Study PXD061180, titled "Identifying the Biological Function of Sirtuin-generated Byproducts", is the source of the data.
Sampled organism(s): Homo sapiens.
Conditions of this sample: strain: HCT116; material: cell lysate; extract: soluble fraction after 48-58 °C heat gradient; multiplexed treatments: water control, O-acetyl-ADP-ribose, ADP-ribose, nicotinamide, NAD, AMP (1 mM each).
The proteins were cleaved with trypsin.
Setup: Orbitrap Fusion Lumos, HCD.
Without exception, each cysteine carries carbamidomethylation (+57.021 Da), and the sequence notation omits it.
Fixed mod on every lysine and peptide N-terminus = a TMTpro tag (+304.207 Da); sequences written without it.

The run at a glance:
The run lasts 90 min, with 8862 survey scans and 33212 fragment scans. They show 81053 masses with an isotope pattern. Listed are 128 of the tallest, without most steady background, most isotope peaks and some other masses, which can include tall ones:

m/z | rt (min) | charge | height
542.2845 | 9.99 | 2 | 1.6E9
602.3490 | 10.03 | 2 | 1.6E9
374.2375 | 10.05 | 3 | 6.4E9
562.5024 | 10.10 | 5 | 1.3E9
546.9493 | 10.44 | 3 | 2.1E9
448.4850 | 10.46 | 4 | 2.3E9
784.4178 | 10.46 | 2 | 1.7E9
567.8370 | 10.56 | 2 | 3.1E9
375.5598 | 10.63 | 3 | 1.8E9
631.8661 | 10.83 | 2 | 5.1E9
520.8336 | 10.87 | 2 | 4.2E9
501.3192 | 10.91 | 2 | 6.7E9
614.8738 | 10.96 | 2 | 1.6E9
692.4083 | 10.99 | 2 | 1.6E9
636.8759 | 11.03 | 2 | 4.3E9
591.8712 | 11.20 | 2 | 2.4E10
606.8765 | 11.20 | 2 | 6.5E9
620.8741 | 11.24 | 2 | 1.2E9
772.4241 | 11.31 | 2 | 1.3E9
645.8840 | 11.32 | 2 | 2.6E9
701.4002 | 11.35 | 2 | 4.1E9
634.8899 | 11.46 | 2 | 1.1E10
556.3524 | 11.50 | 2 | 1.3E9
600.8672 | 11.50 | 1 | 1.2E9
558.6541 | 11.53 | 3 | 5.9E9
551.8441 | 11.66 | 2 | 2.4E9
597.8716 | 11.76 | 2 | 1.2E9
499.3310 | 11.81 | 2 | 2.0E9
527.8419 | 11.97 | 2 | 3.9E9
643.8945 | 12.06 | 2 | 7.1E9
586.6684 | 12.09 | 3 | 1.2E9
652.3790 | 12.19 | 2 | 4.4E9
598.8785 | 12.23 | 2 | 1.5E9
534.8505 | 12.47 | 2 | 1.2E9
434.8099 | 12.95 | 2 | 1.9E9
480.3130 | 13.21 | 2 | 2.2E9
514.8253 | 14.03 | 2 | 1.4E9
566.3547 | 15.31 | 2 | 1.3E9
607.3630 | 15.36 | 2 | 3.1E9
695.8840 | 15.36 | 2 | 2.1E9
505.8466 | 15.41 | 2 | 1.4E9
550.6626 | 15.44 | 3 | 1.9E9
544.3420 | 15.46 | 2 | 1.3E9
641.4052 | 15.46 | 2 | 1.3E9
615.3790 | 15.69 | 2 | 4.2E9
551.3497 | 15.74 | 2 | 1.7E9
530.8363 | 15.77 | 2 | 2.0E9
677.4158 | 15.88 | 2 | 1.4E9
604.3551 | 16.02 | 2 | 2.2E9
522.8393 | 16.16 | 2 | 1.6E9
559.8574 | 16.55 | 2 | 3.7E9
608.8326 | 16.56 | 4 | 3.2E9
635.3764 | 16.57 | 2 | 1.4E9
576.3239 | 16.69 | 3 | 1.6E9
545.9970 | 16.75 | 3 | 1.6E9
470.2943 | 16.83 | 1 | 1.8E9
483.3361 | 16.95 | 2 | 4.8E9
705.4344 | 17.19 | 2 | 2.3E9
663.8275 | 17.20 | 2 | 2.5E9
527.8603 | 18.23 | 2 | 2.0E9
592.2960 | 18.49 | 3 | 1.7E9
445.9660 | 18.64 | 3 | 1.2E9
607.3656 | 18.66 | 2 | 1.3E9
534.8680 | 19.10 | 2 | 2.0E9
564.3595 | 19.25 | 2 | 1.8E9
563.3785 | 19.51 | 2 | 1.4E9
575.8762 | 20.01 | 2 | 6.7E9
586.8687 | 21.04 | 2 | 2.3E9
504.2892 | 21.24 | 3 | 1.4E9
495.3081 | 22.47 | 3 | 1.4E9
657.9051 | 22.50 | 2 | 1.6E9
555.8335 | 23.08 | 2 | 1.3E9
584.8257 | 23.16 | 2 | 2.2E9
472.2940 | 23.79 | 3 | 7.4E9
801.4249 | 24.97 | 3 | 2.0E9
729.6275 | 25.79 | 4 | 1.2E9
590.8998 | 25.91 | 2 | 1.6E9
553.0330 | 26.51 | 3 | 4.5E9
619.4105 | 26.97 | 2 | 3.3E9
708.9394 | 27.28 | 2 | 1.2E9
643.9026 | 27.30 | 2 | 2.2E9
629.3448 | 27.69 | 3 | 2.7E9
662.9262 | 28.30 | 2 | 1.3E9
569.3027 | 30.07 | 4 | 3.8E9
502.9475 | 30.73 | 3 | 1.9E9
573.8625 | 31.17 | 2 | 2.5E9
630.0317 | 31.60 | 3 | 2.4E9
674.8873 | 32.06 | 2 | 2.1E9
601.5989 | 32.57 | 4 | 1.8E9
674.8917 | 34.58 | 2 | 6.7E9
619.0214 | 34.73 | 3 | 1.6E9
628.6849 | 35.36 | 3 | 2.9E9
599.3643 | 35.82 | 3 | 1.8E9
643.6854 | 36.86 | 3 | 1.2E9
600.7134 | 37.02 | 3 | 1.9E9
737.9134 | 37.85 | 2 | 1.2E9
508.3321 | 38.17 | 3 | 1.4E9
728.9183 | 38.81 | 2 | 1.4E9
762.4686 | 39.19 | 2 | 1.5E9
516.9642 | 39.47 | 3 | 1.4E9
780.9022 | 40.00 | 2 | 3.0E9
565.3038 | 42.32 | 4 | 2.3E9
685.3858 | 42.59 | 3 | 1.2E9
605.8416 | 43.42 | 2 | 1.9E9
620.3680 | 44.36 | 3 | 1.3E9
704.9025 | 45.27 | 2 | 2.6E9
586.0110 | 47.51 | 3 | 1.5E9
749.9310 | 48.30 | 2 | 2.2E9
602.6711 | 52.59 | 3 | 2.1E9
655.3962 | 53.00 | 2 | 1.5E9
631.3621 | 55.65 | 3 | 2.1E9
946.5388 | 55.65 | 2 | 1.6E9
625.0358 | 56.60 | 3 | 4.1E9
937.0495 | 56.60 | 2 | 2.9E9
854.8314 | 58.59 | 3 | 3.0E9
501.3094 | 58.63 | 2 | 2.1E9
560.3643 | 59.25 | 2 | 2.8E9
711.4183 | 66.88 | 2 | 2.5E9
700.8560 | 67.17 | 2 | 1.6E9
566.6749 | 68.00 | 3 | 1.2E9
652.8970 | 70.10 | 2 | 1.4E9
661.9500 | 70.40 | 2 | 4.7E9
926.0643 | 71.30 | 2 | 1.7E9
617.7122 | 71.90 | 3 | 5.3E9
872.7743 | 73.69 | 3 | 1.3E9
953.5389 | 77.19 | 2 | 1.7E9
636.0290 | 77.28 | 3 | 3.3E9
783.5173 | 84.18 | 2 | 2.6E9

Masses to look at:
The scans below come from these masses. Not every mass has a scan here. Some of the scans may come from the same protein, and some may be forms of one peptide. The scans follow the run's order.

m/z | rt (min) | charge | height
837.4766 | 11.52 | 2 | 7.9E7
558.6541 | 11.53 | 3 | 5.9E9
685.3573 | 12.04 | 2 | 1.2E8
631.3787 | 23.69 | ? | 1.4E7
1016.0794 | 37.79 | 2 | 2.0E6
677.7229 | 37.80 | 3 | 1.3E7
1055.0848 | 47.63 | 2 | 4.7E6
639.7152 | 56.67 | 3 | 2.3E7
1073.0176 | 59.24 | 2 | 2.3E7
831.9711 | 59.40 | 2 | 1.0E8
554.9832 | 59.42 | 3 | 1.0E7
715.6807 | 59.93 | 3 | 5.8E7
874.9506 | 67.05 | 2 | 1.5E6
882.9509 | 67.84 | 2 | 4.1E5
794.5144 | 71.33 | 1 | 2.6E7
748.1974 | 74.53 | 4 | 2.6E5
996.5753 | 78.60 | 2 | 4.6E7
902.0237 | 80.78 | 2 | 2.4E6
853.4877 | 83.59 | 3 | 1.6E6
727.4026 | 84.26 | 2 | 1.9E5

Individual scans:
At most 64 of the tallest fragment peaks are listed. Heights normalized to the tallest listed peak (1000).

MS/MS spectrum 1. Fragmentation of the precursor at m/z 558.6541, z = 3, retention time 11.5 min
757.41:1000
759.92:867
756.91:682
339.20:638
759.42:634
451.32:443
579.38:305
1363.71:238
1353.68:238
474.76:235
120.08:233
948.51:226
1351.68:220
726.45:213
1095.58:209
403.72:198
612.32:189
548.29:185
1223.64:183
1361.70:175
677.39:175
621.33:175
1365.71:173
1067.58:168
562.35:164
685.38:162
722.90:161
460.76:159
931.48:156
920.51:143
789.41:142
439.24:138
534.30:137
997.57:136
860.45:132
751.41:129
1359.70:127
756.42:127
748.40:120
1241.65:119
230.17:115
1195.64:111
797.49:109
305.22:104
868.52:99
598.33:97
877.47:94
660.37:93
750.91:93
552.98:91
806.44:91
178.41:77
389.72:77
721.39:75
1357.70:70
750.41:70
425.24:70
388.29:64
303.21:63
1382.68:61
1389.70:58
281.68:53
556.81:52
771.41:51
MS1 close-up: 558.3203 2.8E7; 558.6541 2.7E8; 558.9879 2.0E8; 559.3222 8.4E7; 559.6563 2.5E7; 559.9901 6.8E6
Shortlist:
  RTDEAAFQK	secure, 99%
From: Protein S100-A4 (S100A4, P26447)
Ions assigned: 120.08: F immonium | 305.22: tag ion | 339.20: b3 2+ | 403.72: b4 2+ | 439.24: b5 2+ | 451.32: y1 | 474.76: b6 2+ | 548.29: b7 2+ | 552.98: parent-NH3 3+ | 556.81: y7 2+ | 579.38: y2 | 598.33: y8-H2O 2+ | 612.32: b8 2+ | 660.37: b3-NH3 | 677.39: b3 | 726.45: y3 | 789.41: b4-NH3 | 797.49: y4 | 806.44: b4 | 860.45: b5-NH3 | 868.52: y5 | 877.47: b5 | 920.51: a6 | 931.48: b6-NH3 | 948.51: b6 | 997.57: y6 | 1067.58: a7 | 1095.58: b7 | 1195.64: y8-H2O | 1223.64: b8

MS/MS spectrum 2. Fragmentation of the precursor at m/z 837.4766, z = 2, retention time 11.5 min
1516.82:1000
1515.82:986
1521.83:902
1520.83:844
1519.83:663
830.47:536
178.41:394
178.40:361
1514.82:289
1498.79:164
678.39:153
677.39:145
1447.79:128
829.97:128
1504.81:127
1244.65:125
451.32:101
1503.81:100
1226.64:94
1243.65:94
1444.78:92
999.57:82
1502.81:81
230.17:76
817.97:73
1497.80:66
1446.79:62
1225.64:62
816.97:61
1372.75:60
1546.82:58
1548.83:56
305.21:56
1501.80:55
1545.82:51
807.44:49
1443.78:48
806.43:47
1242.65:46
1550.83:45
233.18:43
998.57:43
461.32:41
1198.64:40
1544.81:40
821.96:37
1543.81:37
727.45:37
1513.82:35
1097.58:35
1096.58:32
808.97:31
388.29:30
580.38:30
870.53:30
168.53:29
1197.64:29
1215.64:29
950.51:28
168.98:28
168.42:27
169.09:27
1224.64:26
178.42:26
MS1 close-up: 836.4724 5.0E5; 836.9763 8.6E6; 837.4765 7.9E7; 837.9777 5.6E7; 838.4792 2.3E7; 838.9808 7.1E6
The same neutral mass as scan 1, at another charge and at about the same time. Recurring here: scan 1's b3, b4 and y1.
Shortlist:
  RTDEAAFQK	probable, 90%
From: Protein S100-A4 (S100A4, P26447)
Ions assigned: 305.21: tag ion | 451.32: y1 | 461.32: b1 | 677.39: b3 | 806.43: b4 | 807.44: b4 13C

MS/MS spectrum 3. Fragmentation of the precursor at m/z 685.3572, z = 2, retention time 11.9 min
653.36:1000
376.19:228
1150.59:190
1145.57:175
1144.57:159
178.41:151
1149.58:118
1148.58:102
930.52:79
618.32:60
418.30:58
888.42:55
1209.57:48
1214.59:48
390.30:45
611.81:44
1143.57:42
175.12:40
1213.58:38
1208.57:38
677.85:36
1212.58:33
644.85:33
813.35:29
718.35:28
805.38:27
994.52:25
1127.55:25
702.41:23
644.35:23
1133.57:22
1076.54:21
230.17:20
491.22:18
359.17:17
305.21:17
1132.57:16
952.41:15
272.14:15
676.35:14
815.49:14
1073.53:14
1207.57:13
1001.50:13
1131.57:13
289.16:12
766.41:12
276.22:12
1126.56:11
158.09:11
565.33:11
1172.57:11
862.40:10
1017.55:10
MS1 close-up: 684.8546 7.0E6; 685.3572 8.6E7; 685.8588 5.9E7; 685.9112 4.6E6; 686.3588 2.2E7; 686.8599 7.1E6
Shortlist:
  LM(ox)SNLDSNR	secure, 99%
From: Protein S100-A4 (S100A4, P26447)
Ions assigned: 158.09: y1-NH3 | 175.12: y1 | 272.14: y2-NH3 | 289.16: y2 | 305.21: tag ion | 359.17: y3-NH3 | 376.19: y3 | 390.30: a1 | 418.30: b1 | 491.22: y4 | 565.33: b2 | 653.36: parent-CH4SO 2+ | 676.35: parent-H2O 2+ | 702.41: b4-CH4SO | 718.35: y6 | 766.41: b4 | 805.38: y7 | 815.49: b5-CH4SO | 888.42: y8-CH4SO | 930.52: b6-CH4SO | 952.41: y8 | 994.52: b6 | 1017.55: b7-CH4SO

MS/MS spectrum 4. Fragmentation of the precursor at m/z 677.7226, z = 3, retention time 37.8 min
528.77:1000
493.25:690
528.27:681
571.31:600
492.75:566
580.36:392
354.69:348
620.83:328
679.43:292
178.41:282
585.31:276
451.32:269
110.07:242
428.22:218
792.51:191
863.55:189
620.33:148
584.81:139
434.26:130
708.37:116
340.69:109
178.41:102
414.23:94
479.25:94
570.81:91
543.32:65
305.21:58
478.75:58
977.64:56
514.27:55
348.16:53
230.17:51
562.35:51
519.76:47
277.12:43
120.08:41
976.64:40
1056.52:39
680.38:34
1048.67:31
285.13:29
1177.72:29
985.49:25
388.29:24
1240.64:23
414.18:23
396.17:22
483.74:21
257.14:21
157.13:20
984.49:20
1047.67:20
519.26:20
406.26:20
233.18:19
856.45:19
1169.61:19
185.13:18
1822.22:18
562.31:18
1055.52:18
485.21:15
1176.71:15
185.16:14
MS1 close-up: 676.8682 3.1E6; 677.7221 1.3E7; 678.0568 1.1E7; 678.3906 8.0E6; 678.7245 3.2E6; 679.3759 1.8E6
Shortlist:
  EHHFEAIALVEK	secure, 99%
From: Aflatoxin B1 aldehyde reductase member 2 (AKR7A2, O43488)
Ions assigned: 110.07: H immonium | 120.08: F immonium | 157.13: internal AI-CO | 185.13: internal AI | 257.14: internal HF-CO | 277.12: internal FE | 285.13: internal HF | 305.21: tag ion | 348.16: internal FEA | 354.69: b3 2+ | 396.17: internal HFE-H2O | 406.26: a1 | 414.18: internal HFE | 428.22: b4 2+ | 434.26: b1 | 451.32: y1 | 483.74: b5-H2O 2+ | 485.21: internal HFEA | 492.75: b5 2+ | 493.25: b5 2+ 13C | 519.26: b6-H2O 2+ | 528.27: b6 2+ | 543.32: a2 | 562.35: y2-H2O | 571.31: b2 | 580.36: y2 | 584.81: b7 2+ | 620.33: b8 2+ | 679.43: y3 | 680.38: a3 | 708.37: b3 | 792.51: y4 | 863.55: y5 | 976.64: y6 | 984.49: b5 | 1047.67: y7 | 1055.52: b6 | 1176.71: y8

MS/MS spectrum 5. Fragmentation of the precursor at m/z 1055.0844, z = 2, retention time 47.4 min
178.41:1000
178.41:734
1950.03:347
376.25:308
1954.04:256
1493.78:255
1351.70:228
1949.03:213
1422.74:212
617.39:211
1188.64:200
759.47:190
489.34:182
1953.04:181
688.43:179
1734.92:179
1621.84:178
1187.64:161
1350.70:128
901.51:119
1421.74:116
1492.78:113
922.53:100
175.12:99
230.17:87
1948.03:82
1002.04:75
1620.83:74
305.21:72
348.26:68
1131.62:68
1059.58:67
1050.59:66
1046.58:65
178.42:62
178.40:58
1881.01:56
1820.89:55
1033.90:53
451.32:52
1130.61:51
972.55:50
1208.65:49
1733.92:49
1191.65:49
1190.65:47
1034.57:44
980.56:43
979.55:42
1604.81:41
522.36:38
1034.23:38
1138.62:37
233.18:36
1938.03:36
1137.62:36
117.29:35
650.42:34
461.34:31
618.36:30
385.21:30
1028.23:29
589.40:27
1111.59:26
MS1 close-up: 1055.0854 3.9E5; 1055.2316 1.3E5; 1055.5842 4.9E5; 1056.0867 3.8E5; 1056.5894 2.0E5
Shortlist:
  ALQAAYGASAPSVTSAALR	secure, 99%
From: Aflatoxin B1 aldehyde reductase member 2 (AKR7A2, O43488)
Ions assigned: 175.12: y1 | 305.21: tag ion | 348.26: a1 | 376.25: b1 | 385.21: internal PSVT | 461.34: a2 | 489.34: b2 | 589.40: a3 | 617.39: b3 | 618.36: y6 | 688.43: b4 | 759.47: b5 | 901.51: y9 | 922.53: b6 | 972.55: y10 | 979.55: b7 | 980.56: b7 13C | 1050.59: b8 | 1059.58: y11 | 1130.61: y12 | 1131.62: y12 13C | 1137.62: b9 | 1138.62: b9 13C | 1187.64: y13 | 1188.64: y13 13C | 1190.65: b10-H2O | 1191.65: b10-H2O 13C | 1208.65: b10 | 1350.70: y14 | 1421.74: y15 | 1492.78: y16 | 1620.83: y17 | 1733.92: y18

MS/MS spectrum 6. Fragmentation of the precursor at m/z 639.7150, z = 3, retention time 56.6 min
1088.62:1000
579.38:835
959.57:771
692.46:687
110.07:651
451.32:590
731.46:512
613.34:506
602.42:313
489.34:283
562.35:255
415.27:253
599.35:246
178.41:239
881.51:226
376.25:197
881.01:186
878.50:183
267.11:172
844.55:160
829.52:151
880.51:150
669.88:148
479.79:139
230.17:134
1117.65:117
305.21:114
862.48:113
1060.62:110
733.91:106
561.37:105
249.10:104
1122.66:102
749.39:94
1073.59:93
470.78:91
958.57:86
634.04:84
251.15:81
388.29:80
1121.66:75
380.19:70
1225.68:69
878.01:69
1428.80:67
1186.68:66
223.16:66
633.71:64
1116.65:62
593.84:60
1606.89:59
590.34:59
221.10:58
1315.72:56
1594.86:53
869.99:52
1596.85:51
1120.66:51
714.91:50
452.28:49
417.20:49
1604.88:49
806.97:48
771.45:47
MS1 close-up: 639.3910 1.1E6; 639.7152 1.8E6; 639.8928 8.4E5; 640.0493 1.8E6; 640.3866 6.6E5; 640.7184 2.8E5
Shortlist:
  RRNVEEHLQK	favoured, 70%
  RRNVEELHQK	outside chance, 5%
Ions assigned (best match): 110.07: H immonium | 223.16: internal HL-CO | 249.10: internal EH-H2O | 251.15: internal HL | 267.11: internal EH | 305.21: tag ion | 380.19: internal EHL | 415.27: y4 2+ | 451.32: y1 | 470.78: y5-H2O 2+ | 479.79: y5 2+ | 561.37: y2-H2O | 562.35: y2-NH3 | 579.38: y2 | 593.84: y7 2+ | 613.34: b7 2+ | 633.71: parent-H2O 3+ | 634.04: parent-NH3 3+ | 669.88: b8 2+ | 692.46: y3 | 731.46: b3 | 733.91: b9 2+ | 829.52: y4 | 958.57: y5 | 959.57: b5 | 1060.62: a6 | 1088.62: b6 | 1186.68: y7 | 1225.68: b7

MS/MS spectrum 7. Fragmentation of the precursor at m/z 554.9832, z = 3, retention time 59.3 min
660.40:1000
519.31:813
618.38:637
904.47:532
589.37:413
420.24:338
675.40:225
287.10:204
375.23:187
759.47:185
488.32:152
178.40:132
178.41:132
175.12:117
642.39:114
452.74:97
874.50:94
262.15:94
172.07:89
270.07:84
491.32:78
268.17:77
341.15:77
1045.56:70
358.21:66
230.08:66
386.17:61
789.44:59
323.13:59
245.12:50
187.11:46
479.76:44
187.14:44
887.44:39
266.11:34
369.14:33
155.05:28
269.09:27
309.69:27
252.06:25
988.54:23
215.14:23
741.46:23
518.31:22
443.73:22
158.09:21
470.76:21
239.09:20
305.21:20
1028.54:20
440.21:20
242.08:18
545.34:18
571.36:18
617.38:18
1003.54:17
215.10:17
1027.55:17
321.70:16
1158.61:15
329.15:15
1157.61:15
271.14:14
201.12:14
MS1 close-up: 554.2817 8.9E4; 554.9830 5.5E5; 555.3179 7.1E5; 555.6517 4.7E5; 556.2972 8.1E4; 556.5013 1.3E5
Shortlist:
  DVVGNDVATILSR	secure, 99%
From: Actin-binding protein WASF2 (WASF2, Q9Y6W5)
Ions assigned: 158.09: y1-NH3 | 172.07: internal GN | 175.12: y1 | 187.11: internal DV-CO | 187.14: internal TI-CO | 201.12: internal LS | 215.10: internal DV | 215.14: internal TI | 230.08: internal ND | 245.12: y2-NH3 | 262.15: y2 | 271.14: internal VGN | 287.10: internal GND | 305.21: tag ion | 321.70: y6-H2O 2+ | 329.15: internal NDV | 358.21: y3-NH3 | 375.23: y3 | 386.17: internal VGND | 420.24: b1 | 488.32: y4 | 491.32: a2 | 519.31: b2 | 571.36: y5-H2O | 589.37: y5 | 618.38: b3 | 642.39: y6-H2O | 660.40: y6 | 675.40: b4 | 741.46: y7-H2O | 759.47: y7 | 789.44: b5 | 874.50: y8 | 887.44: b6-NH3 | 904.47: b6 | 988.54: y9 | 1003.54: b7 | 1027.55: y10-H2O | 1028.54: y10-NH3 | 1045.56: y10 | 1157.61: b9-H2O | 1158.61: b9-H2O 13C

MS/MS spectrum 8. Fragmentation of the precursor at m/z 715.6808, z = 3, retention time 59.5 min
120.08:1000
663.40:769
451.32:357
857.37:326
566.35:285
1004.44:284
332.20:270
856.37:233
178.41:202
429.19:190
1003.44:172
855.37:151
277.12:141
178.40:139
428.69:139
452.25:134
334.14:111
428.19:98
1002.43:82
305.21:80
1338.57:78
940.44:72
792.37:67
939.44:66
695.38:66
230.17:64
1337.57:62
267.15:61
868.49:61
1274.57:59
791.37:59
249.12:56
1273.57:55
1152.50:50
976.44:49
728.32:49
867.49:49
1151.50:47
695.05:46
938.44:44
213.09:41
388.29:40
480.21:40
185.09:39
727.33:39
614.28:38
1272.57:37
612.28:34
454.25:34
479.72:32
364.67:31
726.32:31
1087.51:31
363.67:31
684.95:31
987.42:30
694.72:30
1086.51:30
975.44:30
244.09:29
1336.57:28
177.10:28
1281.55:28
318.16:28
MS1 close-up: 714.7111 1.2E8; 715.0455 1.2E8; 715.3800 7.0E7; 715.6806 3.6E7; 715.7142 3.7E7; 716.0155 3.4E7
Shortlist:
  M(ox)CNEFFEGFPDK	secure, 99%
From: Protein S100-A4 (S100A4, P26447)
Ions assigned: 120.08: F immonium | 185.09: internal PD-CO | 213.09: internal PD | 244.09: internal NE | 249.12: internal EF-CO | 277.12: internal EF | 305.21: tag ion | 332.20: y3 2+ | 334.14: internal FEG | 451.32: y1 | 452.25: b1 | 566.35: y2 | 612.28: b2 | 663.40: y3 | 726.32: b3 | 791.37: b4-CH4SO | 855.37: b4 | 867.49: y5 | 938.44: b5-CH4SO | 1002.43: b5

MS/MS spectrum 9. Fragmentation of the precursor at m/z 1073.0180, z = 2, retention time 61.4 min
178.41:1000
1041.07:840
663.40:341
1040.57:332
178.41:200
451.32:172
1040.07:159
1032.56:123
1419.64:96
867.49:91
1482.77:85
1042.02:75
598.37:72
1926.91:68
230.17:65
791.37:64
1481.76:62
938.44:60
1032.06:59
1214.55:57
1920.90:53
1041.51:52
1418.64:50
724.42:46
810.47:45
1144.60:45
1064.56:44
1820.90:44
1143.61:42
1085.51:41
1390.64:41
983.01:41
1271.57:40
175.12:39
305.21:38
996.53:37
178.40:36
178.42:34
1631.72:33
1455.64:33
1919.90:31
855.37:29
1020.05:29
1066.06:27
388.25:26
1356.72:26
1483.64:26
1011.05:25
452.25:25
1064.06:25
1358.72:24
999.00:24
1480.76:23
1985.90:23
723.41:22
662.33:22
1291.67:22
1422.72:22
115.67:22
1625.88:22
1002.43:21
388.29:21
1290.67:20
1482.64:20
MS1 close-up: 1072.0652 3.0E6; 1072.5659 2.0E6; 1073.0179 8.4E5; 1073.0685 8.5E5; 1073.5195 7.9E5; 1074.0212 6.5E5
The same neutral mass as scan 8, at another charge, but 2 min later. The peaks in common include that scan's b1, b4, b5, y1, y3 and y5.
Shortlist:
  M(ox)CNEFFEGFPDK	secure, 99%
From: Protein S100-A4 (S100A4, P26447)
Ions assigned: 305.21: tag ion | 451.32: y1 | 452.25: b1 | 662.33: b3-CH4SO | 663.40: y3 | 791.37: b4-CH4SO | 810.47: y4 | 855.37: b4 | 867.49: y5 | 938.44: b5-CH4SO | 996.53: y6 | 1002.43: b5 | 1085.51: b6-CH4SO | 1143.61: y7 | 1144.60: y7 13C | 1214.55: b7-CH4SO | 1271.57: b8-CH4SO | 1290.67: y8 | 1291.67: y8 13C | 1418.64: b9-CH4SO | 1482.64: b9 | 1483.64: b9 13C

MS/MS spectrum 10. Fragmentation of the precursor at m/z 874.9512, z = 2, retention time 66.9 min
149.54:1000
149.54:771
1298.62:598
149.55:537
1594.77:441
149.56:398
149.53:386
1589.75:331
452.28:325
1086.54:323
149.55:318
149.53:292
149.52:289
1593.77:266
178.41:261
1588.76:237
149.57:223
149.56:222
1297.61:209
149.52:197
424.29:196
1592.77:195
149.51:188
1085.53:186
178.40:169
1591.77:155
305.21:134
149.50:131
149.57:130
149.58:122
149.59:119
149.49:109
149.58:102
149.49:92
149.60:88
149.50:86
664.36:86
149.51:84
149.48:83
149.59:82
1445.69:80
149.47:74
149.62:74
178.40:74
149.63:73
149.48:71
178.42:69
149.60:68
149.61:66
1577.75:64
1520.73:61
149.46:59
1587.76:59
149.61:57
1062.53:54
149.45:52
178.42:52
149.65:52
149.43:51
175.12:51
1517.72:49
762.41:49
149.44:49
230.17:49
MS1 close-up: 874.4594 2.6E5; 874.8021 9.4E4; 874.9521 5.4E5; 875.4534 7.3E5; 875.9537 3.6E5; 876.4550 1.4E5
Shortlist:
  FPDFSYITQNGR	probable, 90%
From: Integrator complex subunit 11 (INTS11, Q5TA45)
Ions assigned: 175.12: y1 | 305.21: tag ion | 424.29: a1 | 452.28: b1 | 664.36: b3 | 1085.53: y9 | 1297.61: y11

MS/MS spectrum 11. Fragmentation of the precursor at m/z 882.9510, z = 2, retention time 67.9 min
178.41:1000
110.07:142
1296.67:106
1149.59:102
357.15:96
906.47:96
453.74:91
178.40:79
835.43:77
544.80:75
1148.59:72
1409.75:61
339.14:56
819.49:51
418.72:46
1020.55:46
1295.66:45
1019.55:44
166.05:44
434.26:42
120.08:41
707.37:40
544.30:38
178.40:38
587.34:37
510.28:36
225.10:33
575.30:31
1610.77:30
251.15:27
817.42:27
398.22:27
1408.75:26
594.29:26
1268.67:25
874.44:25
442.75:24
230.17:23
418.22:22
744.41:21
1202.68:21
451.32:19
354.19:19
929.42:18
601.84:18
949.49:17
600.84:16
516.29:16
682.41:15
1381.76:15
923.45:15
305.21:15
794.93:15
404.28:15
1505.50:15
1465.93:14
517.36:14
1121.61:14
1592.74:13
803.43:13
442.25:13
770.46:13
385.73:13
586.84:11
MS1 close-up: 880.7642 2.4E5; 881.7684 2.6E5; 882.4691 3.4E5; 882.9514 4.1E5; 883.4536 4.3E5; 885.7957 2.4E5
Shortlist:
  ECLQALEFLHSN	secure, 99%
From: Serine/threonine-protein kinase PAK 1 (PAK1, Q13153)
Ions assigned: 110.07: H immonium | 120.08: F immonium | 305.21: tag ion | 339.14: y3-H2O | 357.15: y3 | 398.22: internal FLH | 434.26: b1 | 594.29: b2 | 707.37: b3 | 817.42: b4-H2O | 835.43: b4 | 906.47: b5 | 1019.55: b6 | 1020.55: b6 13C | 1148.59: b7 | 1149.59: b7 13C | 1295.66: b8 | 1408.75: b9

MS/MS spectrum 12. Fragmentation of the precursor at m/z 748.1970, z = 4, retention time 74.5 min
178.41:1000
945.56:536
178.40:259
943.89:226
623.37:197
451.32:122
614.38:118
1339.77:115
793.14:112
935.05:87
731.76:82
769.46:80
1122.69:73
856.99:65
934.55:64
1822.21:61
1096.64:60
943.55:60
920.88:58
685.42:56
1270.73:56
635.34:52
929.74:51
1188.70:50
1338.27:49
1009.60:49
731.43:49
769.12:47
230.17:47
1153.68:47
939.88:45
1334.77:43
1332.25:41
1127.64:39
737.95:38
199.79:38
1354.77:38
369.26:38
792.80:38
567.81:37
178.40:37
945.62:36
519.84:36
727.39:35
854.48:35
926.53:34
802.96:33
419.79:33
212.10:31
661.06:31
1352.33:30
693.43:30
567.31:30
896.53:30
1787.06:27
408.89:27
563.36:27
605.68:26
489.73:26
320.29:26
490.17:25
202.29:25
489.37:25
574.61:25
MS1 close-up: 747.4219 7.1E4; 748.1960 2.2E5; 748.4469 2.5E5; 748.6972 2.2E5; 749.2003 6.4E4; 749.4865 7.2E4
Shortlist:
  KTSLSFLNRPDLPNLAYK	secure, 99%
From: Palmitoyl-protein thioesterase ABHD10, mitochondrial (ABHD10, Q9NUJ1)
Ions assigned: 369.26: b1 2+ | 419.79: b2 2+ | 451.32: y1 | 519.84: b4 2+ | 563.36: b5 2+ | 614.38: y2 | 623.37: b11 3+ | 661.06: b12 3+ | 685.42: y3 | 693.43: b7 2+ | 731.43: b14 3+ | 731.76: b14 3+ 13C | 769.12: b15 3+ | 769.46: b15 3+ 13C | 792.80: b16 3+ | 802.96: y11 2+ | 934.55: b11 2+ | 935.05: b11 2+ 13C | 1009.60: y6 | 1096.64: b14 2+ | 1122.69: y7 | 1188.70: b16 2+ | 1334.77: y9

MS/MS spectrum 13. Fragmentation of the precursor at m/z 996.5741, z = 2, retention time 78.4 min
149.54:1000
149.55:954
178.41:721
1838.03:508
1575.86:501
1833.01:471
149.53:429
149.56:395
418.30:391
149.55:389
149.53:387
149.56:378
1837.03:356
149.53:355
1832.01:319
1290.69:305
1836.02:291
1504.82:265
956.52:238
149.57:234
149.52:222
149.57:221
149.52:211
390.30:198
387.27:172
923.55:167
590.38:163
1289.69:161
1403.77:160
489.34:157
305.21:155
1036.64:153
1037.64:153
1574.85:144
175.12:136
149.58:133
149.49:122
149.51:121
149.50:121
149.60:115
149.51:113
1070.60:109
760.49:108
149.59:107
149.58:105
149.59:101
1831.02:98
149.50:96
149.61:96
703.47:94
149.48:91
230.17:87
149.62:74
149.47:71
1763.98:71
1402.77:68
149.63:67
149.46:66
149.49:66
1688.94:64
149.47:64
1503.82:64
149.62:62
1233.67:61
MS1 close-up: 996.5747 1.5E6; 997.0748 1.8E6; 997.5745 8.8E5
Shortlist:
  IATLGYLPTQQDVLR	secure, 99%
From: Guanine nucleotide-binding protein subunit alpha-11 (GNA11, P29992)
Ions assigned: 175.12: y1 | 305.21: tag ion | 387.27: y3 | 390.30: a1 | 418.30: b1 | 489.34: b2 | 590.38: b3 | 703.47: b4 | 760.49: b5 | 923.55: b6 | 956.52: y8 | 1036.64: b7 | 1037.64: b7 13C | 1289.69: y11 | 1402.77: y12 | 1503.82: y13 | 1574.85: y14

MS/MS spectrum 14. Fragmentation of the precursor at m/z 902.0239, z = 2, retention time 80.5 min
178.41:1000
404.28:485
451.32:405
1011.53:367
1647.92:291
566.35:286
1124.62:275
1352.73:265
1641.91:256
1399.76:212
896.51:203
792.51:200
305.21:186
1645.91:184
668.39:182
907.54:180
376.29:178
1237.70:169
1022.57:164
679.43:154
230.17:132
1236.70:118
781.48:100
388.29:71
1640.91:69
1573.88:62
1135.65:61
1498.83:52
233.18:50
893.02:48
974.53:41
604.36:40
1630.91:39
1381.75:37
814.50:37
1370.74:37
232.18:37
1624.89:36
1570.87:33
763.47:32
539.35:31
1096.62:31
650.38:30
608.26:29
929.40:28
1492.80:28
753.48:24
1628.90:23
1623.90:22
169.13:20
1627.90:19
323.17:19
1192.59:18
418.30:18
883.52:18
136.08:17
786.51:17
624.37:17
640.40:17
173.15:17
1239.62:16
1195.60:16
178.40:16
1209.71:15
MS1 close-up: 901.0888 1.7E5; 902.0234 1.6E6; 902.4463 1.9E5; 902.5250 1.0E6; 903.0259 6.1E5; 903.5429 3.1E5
Shortlist:
  VYTIDDLIDK	secure, 99%
From: Palmitoyl-protein thioesterase ABHD10, mitochondrial (ABHD10, Q9NUJ1)
Ions assigned: 136.08: Y immonium | 305.21: tag ion | 376.29: a1 | 404.28: b1 | 451.32: y1 | 539.35: a2 | 566.35: y2 | 640.40: a3 | 650.38: b3-H2O | 668.39: b3 | 679.43: y3 | 753.48: a4 | 763.47: b4-H2O | 781.48: b4 | 792.51: y4 | 893.02: parent-H2O 2+ | 896.51: b5 | 907.54: y5 | 1011.53: b6 | 1022.57: y6 | 1096.62: a7 | 1124.62: b7 | 1135.65: y7 | 1209.71: a8 | 1236.70: y8 | 1237.70: b8 | 1352.73: b9 | 1381.75: y9-H2O | 1399.76: y9

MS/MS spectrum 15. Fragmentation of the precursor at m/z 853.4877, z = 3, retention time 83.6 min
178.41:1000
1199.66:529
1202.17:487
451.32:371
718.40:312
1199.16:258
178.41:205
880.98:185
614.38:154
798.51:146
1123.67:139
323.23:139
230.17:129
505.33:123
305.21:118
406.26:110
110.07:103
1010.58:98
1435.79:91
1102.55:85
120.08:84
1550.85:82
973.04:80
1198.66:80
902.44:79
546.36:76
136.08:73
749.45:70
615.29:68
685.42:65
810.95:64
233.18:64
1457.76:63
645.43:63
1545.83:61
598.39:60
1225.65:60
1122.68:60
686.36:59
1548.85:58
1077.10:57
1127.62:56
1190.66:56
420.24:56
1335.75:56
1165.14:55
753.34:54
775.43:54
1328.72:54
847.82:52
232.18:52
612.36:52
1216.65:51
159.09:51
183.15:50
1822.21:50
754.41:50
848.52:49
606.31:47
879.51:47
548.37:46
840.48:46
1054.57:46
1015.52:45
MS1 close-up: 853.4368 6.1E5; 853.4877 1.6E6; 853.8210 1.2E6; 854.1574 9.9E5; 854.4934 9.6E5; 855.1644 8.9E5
Against scan 12, the neutral mass is about 431.32 Da lighter. Shared peaks include scan 12's y1, y2 and y3. Shifted by that mass, divided by the ion's charge: that scan's b14 2+ to 880.98 (b13 2+ here), b16 2+ to 973.04 (b15 2+ here).
Shortlist:
  TSLSFLNRPDLPN(deam)LAYK	secure, 98%
From: Palmitoyl-protein thioesterase ABHD10, mitochondrial (ABHD10, Q9NUJ1)
Ions assigned: 120.08: F immonium | 136.08: Y immonium | 305.21: tag ion | 406.26: b1 | 451.32: y1 | 612.36: b8 2+ | 614.38: y2 | 685.42: y3 | 718.40: b10 2+ | 798.51: y4 | 840.48: b5 | 847.82: parent-NH3 3+ | 880.98: b13 2+ | 973.04: b15 2+ | 1010.58: y6 | 1054.57: b16 2+ | 1077.10: y16 2+ | 1123.67: y7 | 1335.75: y9 | 1435.79: b10

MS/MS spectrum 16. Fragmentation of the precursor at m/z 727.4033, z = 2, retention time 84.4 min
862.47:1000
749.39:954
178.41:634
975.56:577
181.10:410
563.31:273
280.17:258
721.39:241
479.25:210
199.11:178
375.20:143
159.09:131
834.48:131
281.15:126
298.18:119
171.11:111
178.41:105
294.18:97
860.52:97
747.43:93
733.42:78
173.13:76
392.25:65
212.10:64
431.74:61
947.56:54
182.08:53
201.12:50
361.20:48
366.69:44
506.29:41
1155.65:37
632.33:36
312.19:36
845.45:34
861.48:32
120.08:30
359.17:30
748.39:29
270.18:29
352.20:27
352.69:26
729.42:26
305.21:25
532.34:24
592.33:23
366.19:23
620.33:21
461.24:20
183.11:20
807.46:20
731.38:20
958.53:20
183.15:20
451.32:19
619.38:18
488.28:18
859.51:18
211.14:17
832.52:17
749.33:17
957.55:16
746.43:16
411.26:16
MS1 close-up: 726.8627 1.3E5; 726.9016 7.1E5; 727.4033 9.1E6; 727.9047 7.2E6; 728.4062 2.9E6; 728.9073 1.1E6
Shortlist:
  SNGWILPTVY	secure, 99%
From: Aflatoxin B1 aldehyde reductase member 2 (AKR7A2, O43488) (or a close relative)
Ions assigned: 159.09: W immonium | 171.11: internal PT-CO | 173.13: internal TV-CO | 181.10: internal PT-H2O | 182.08: y1 | 183.11: internal TV-H2O | 183.15: internal LP-CO | 199.11: internal PT | 201.12: internal TV | 211.14: internal LP | 280.17: internal PTV-H2O | 281.15: y2 | 294.18: internal LPT-H2O | 298.18: internal PTV | 305.21: tag ion | 312.19: internal LPT | 392.25: b1 | 411.26: internal LPTV | 461.24: y4-H2O | 479.25: y4 | 488.28: b2-H2O | 506.29: b2 | 563.31: b3 | 592.33: y5 | 721.39: a4 | 731.38: b4-H2O | 749.39: b4 | 834.48: a5 | 845.45: b5-NH3 | 862.47: b5 | 947.56: a6 | 957.55: b6-H2O | 958.53: b6-NH3 | 975.56: b6 | 1155.65: b8-H2O

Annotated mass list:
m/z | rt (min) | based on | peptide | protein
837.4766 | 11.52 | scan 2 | RTDEAAFQK | S100A4
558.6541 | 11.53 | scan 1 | RTDEAAFQK | S100A4
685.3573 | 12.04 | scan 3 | LM(ox)SNLDSNR | S100A4
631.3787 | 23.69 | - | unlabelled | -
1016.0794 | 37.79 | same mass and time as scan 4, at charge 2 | EHHFEAIALVEK | AKR7A2
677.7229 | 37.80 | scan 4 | EHHFEAIALVEK | AKR7A2
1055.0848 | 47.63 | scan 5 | ALQAAYGASAPSVTSAALR | AKR7A2
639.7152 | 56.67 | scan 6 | RRNVEEHLQK (uncertain) | -
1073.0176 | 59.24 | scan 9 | M(ox)CNEFFEGFPDK | S100A4
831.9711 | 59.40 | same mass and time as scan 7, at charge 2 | DVVGNDVATILSR | WASF2
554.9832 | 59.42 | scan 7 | DVVGNDVATILSR | WASF2
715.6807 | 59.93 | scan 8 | M(ox)CNEFFEGFPDK | S100A4
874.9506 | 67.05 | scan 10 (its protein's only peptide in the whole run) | FPDFSYITQNGR | INTS11 (rests on one peptide)
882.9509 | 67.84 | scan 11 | ECLQALEFLHSN | PAK1
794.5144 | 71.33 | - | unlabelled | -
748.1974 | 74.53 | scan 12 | KTSLSFLNRPDLPNLAYK | ABHD10
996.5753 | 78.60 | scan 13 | IATLGYLPTQQDVLR | GNA11
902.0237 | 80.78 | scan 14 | VYTIDDLIDK | ABHD10
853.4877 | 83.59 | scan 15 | TSLSFLNRPDLPN(deam)LAYK | ABHD10
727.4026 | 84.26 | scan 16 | SNGWILPTVY | AKR7A2 (or a close relative)

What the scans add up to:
- Scans 1, 2, 3, 8 and 9: 3 peptides of Protein S100-A4 (S100A4, P26447). These scans cover residues 49-66 and 85-96 of its 101 residues.
- Scans 4, 5 and 16: 3 peptides of Aflatoxin B1 aldehyde reductase member 2 (AKR7A2, O43488). These scans cover residues 187-196 and 267-297 of its 359 residues. 1 of the peptides could also come from a close relative.
- Scans 12, 14 and 15: 3 peptides of Palmitoyl-protein thioesterase ABHD10, mitochondrial (ABHD10, Q9NUJ1). These scans cover residues 52-69 and 291-300 of its 306 residues.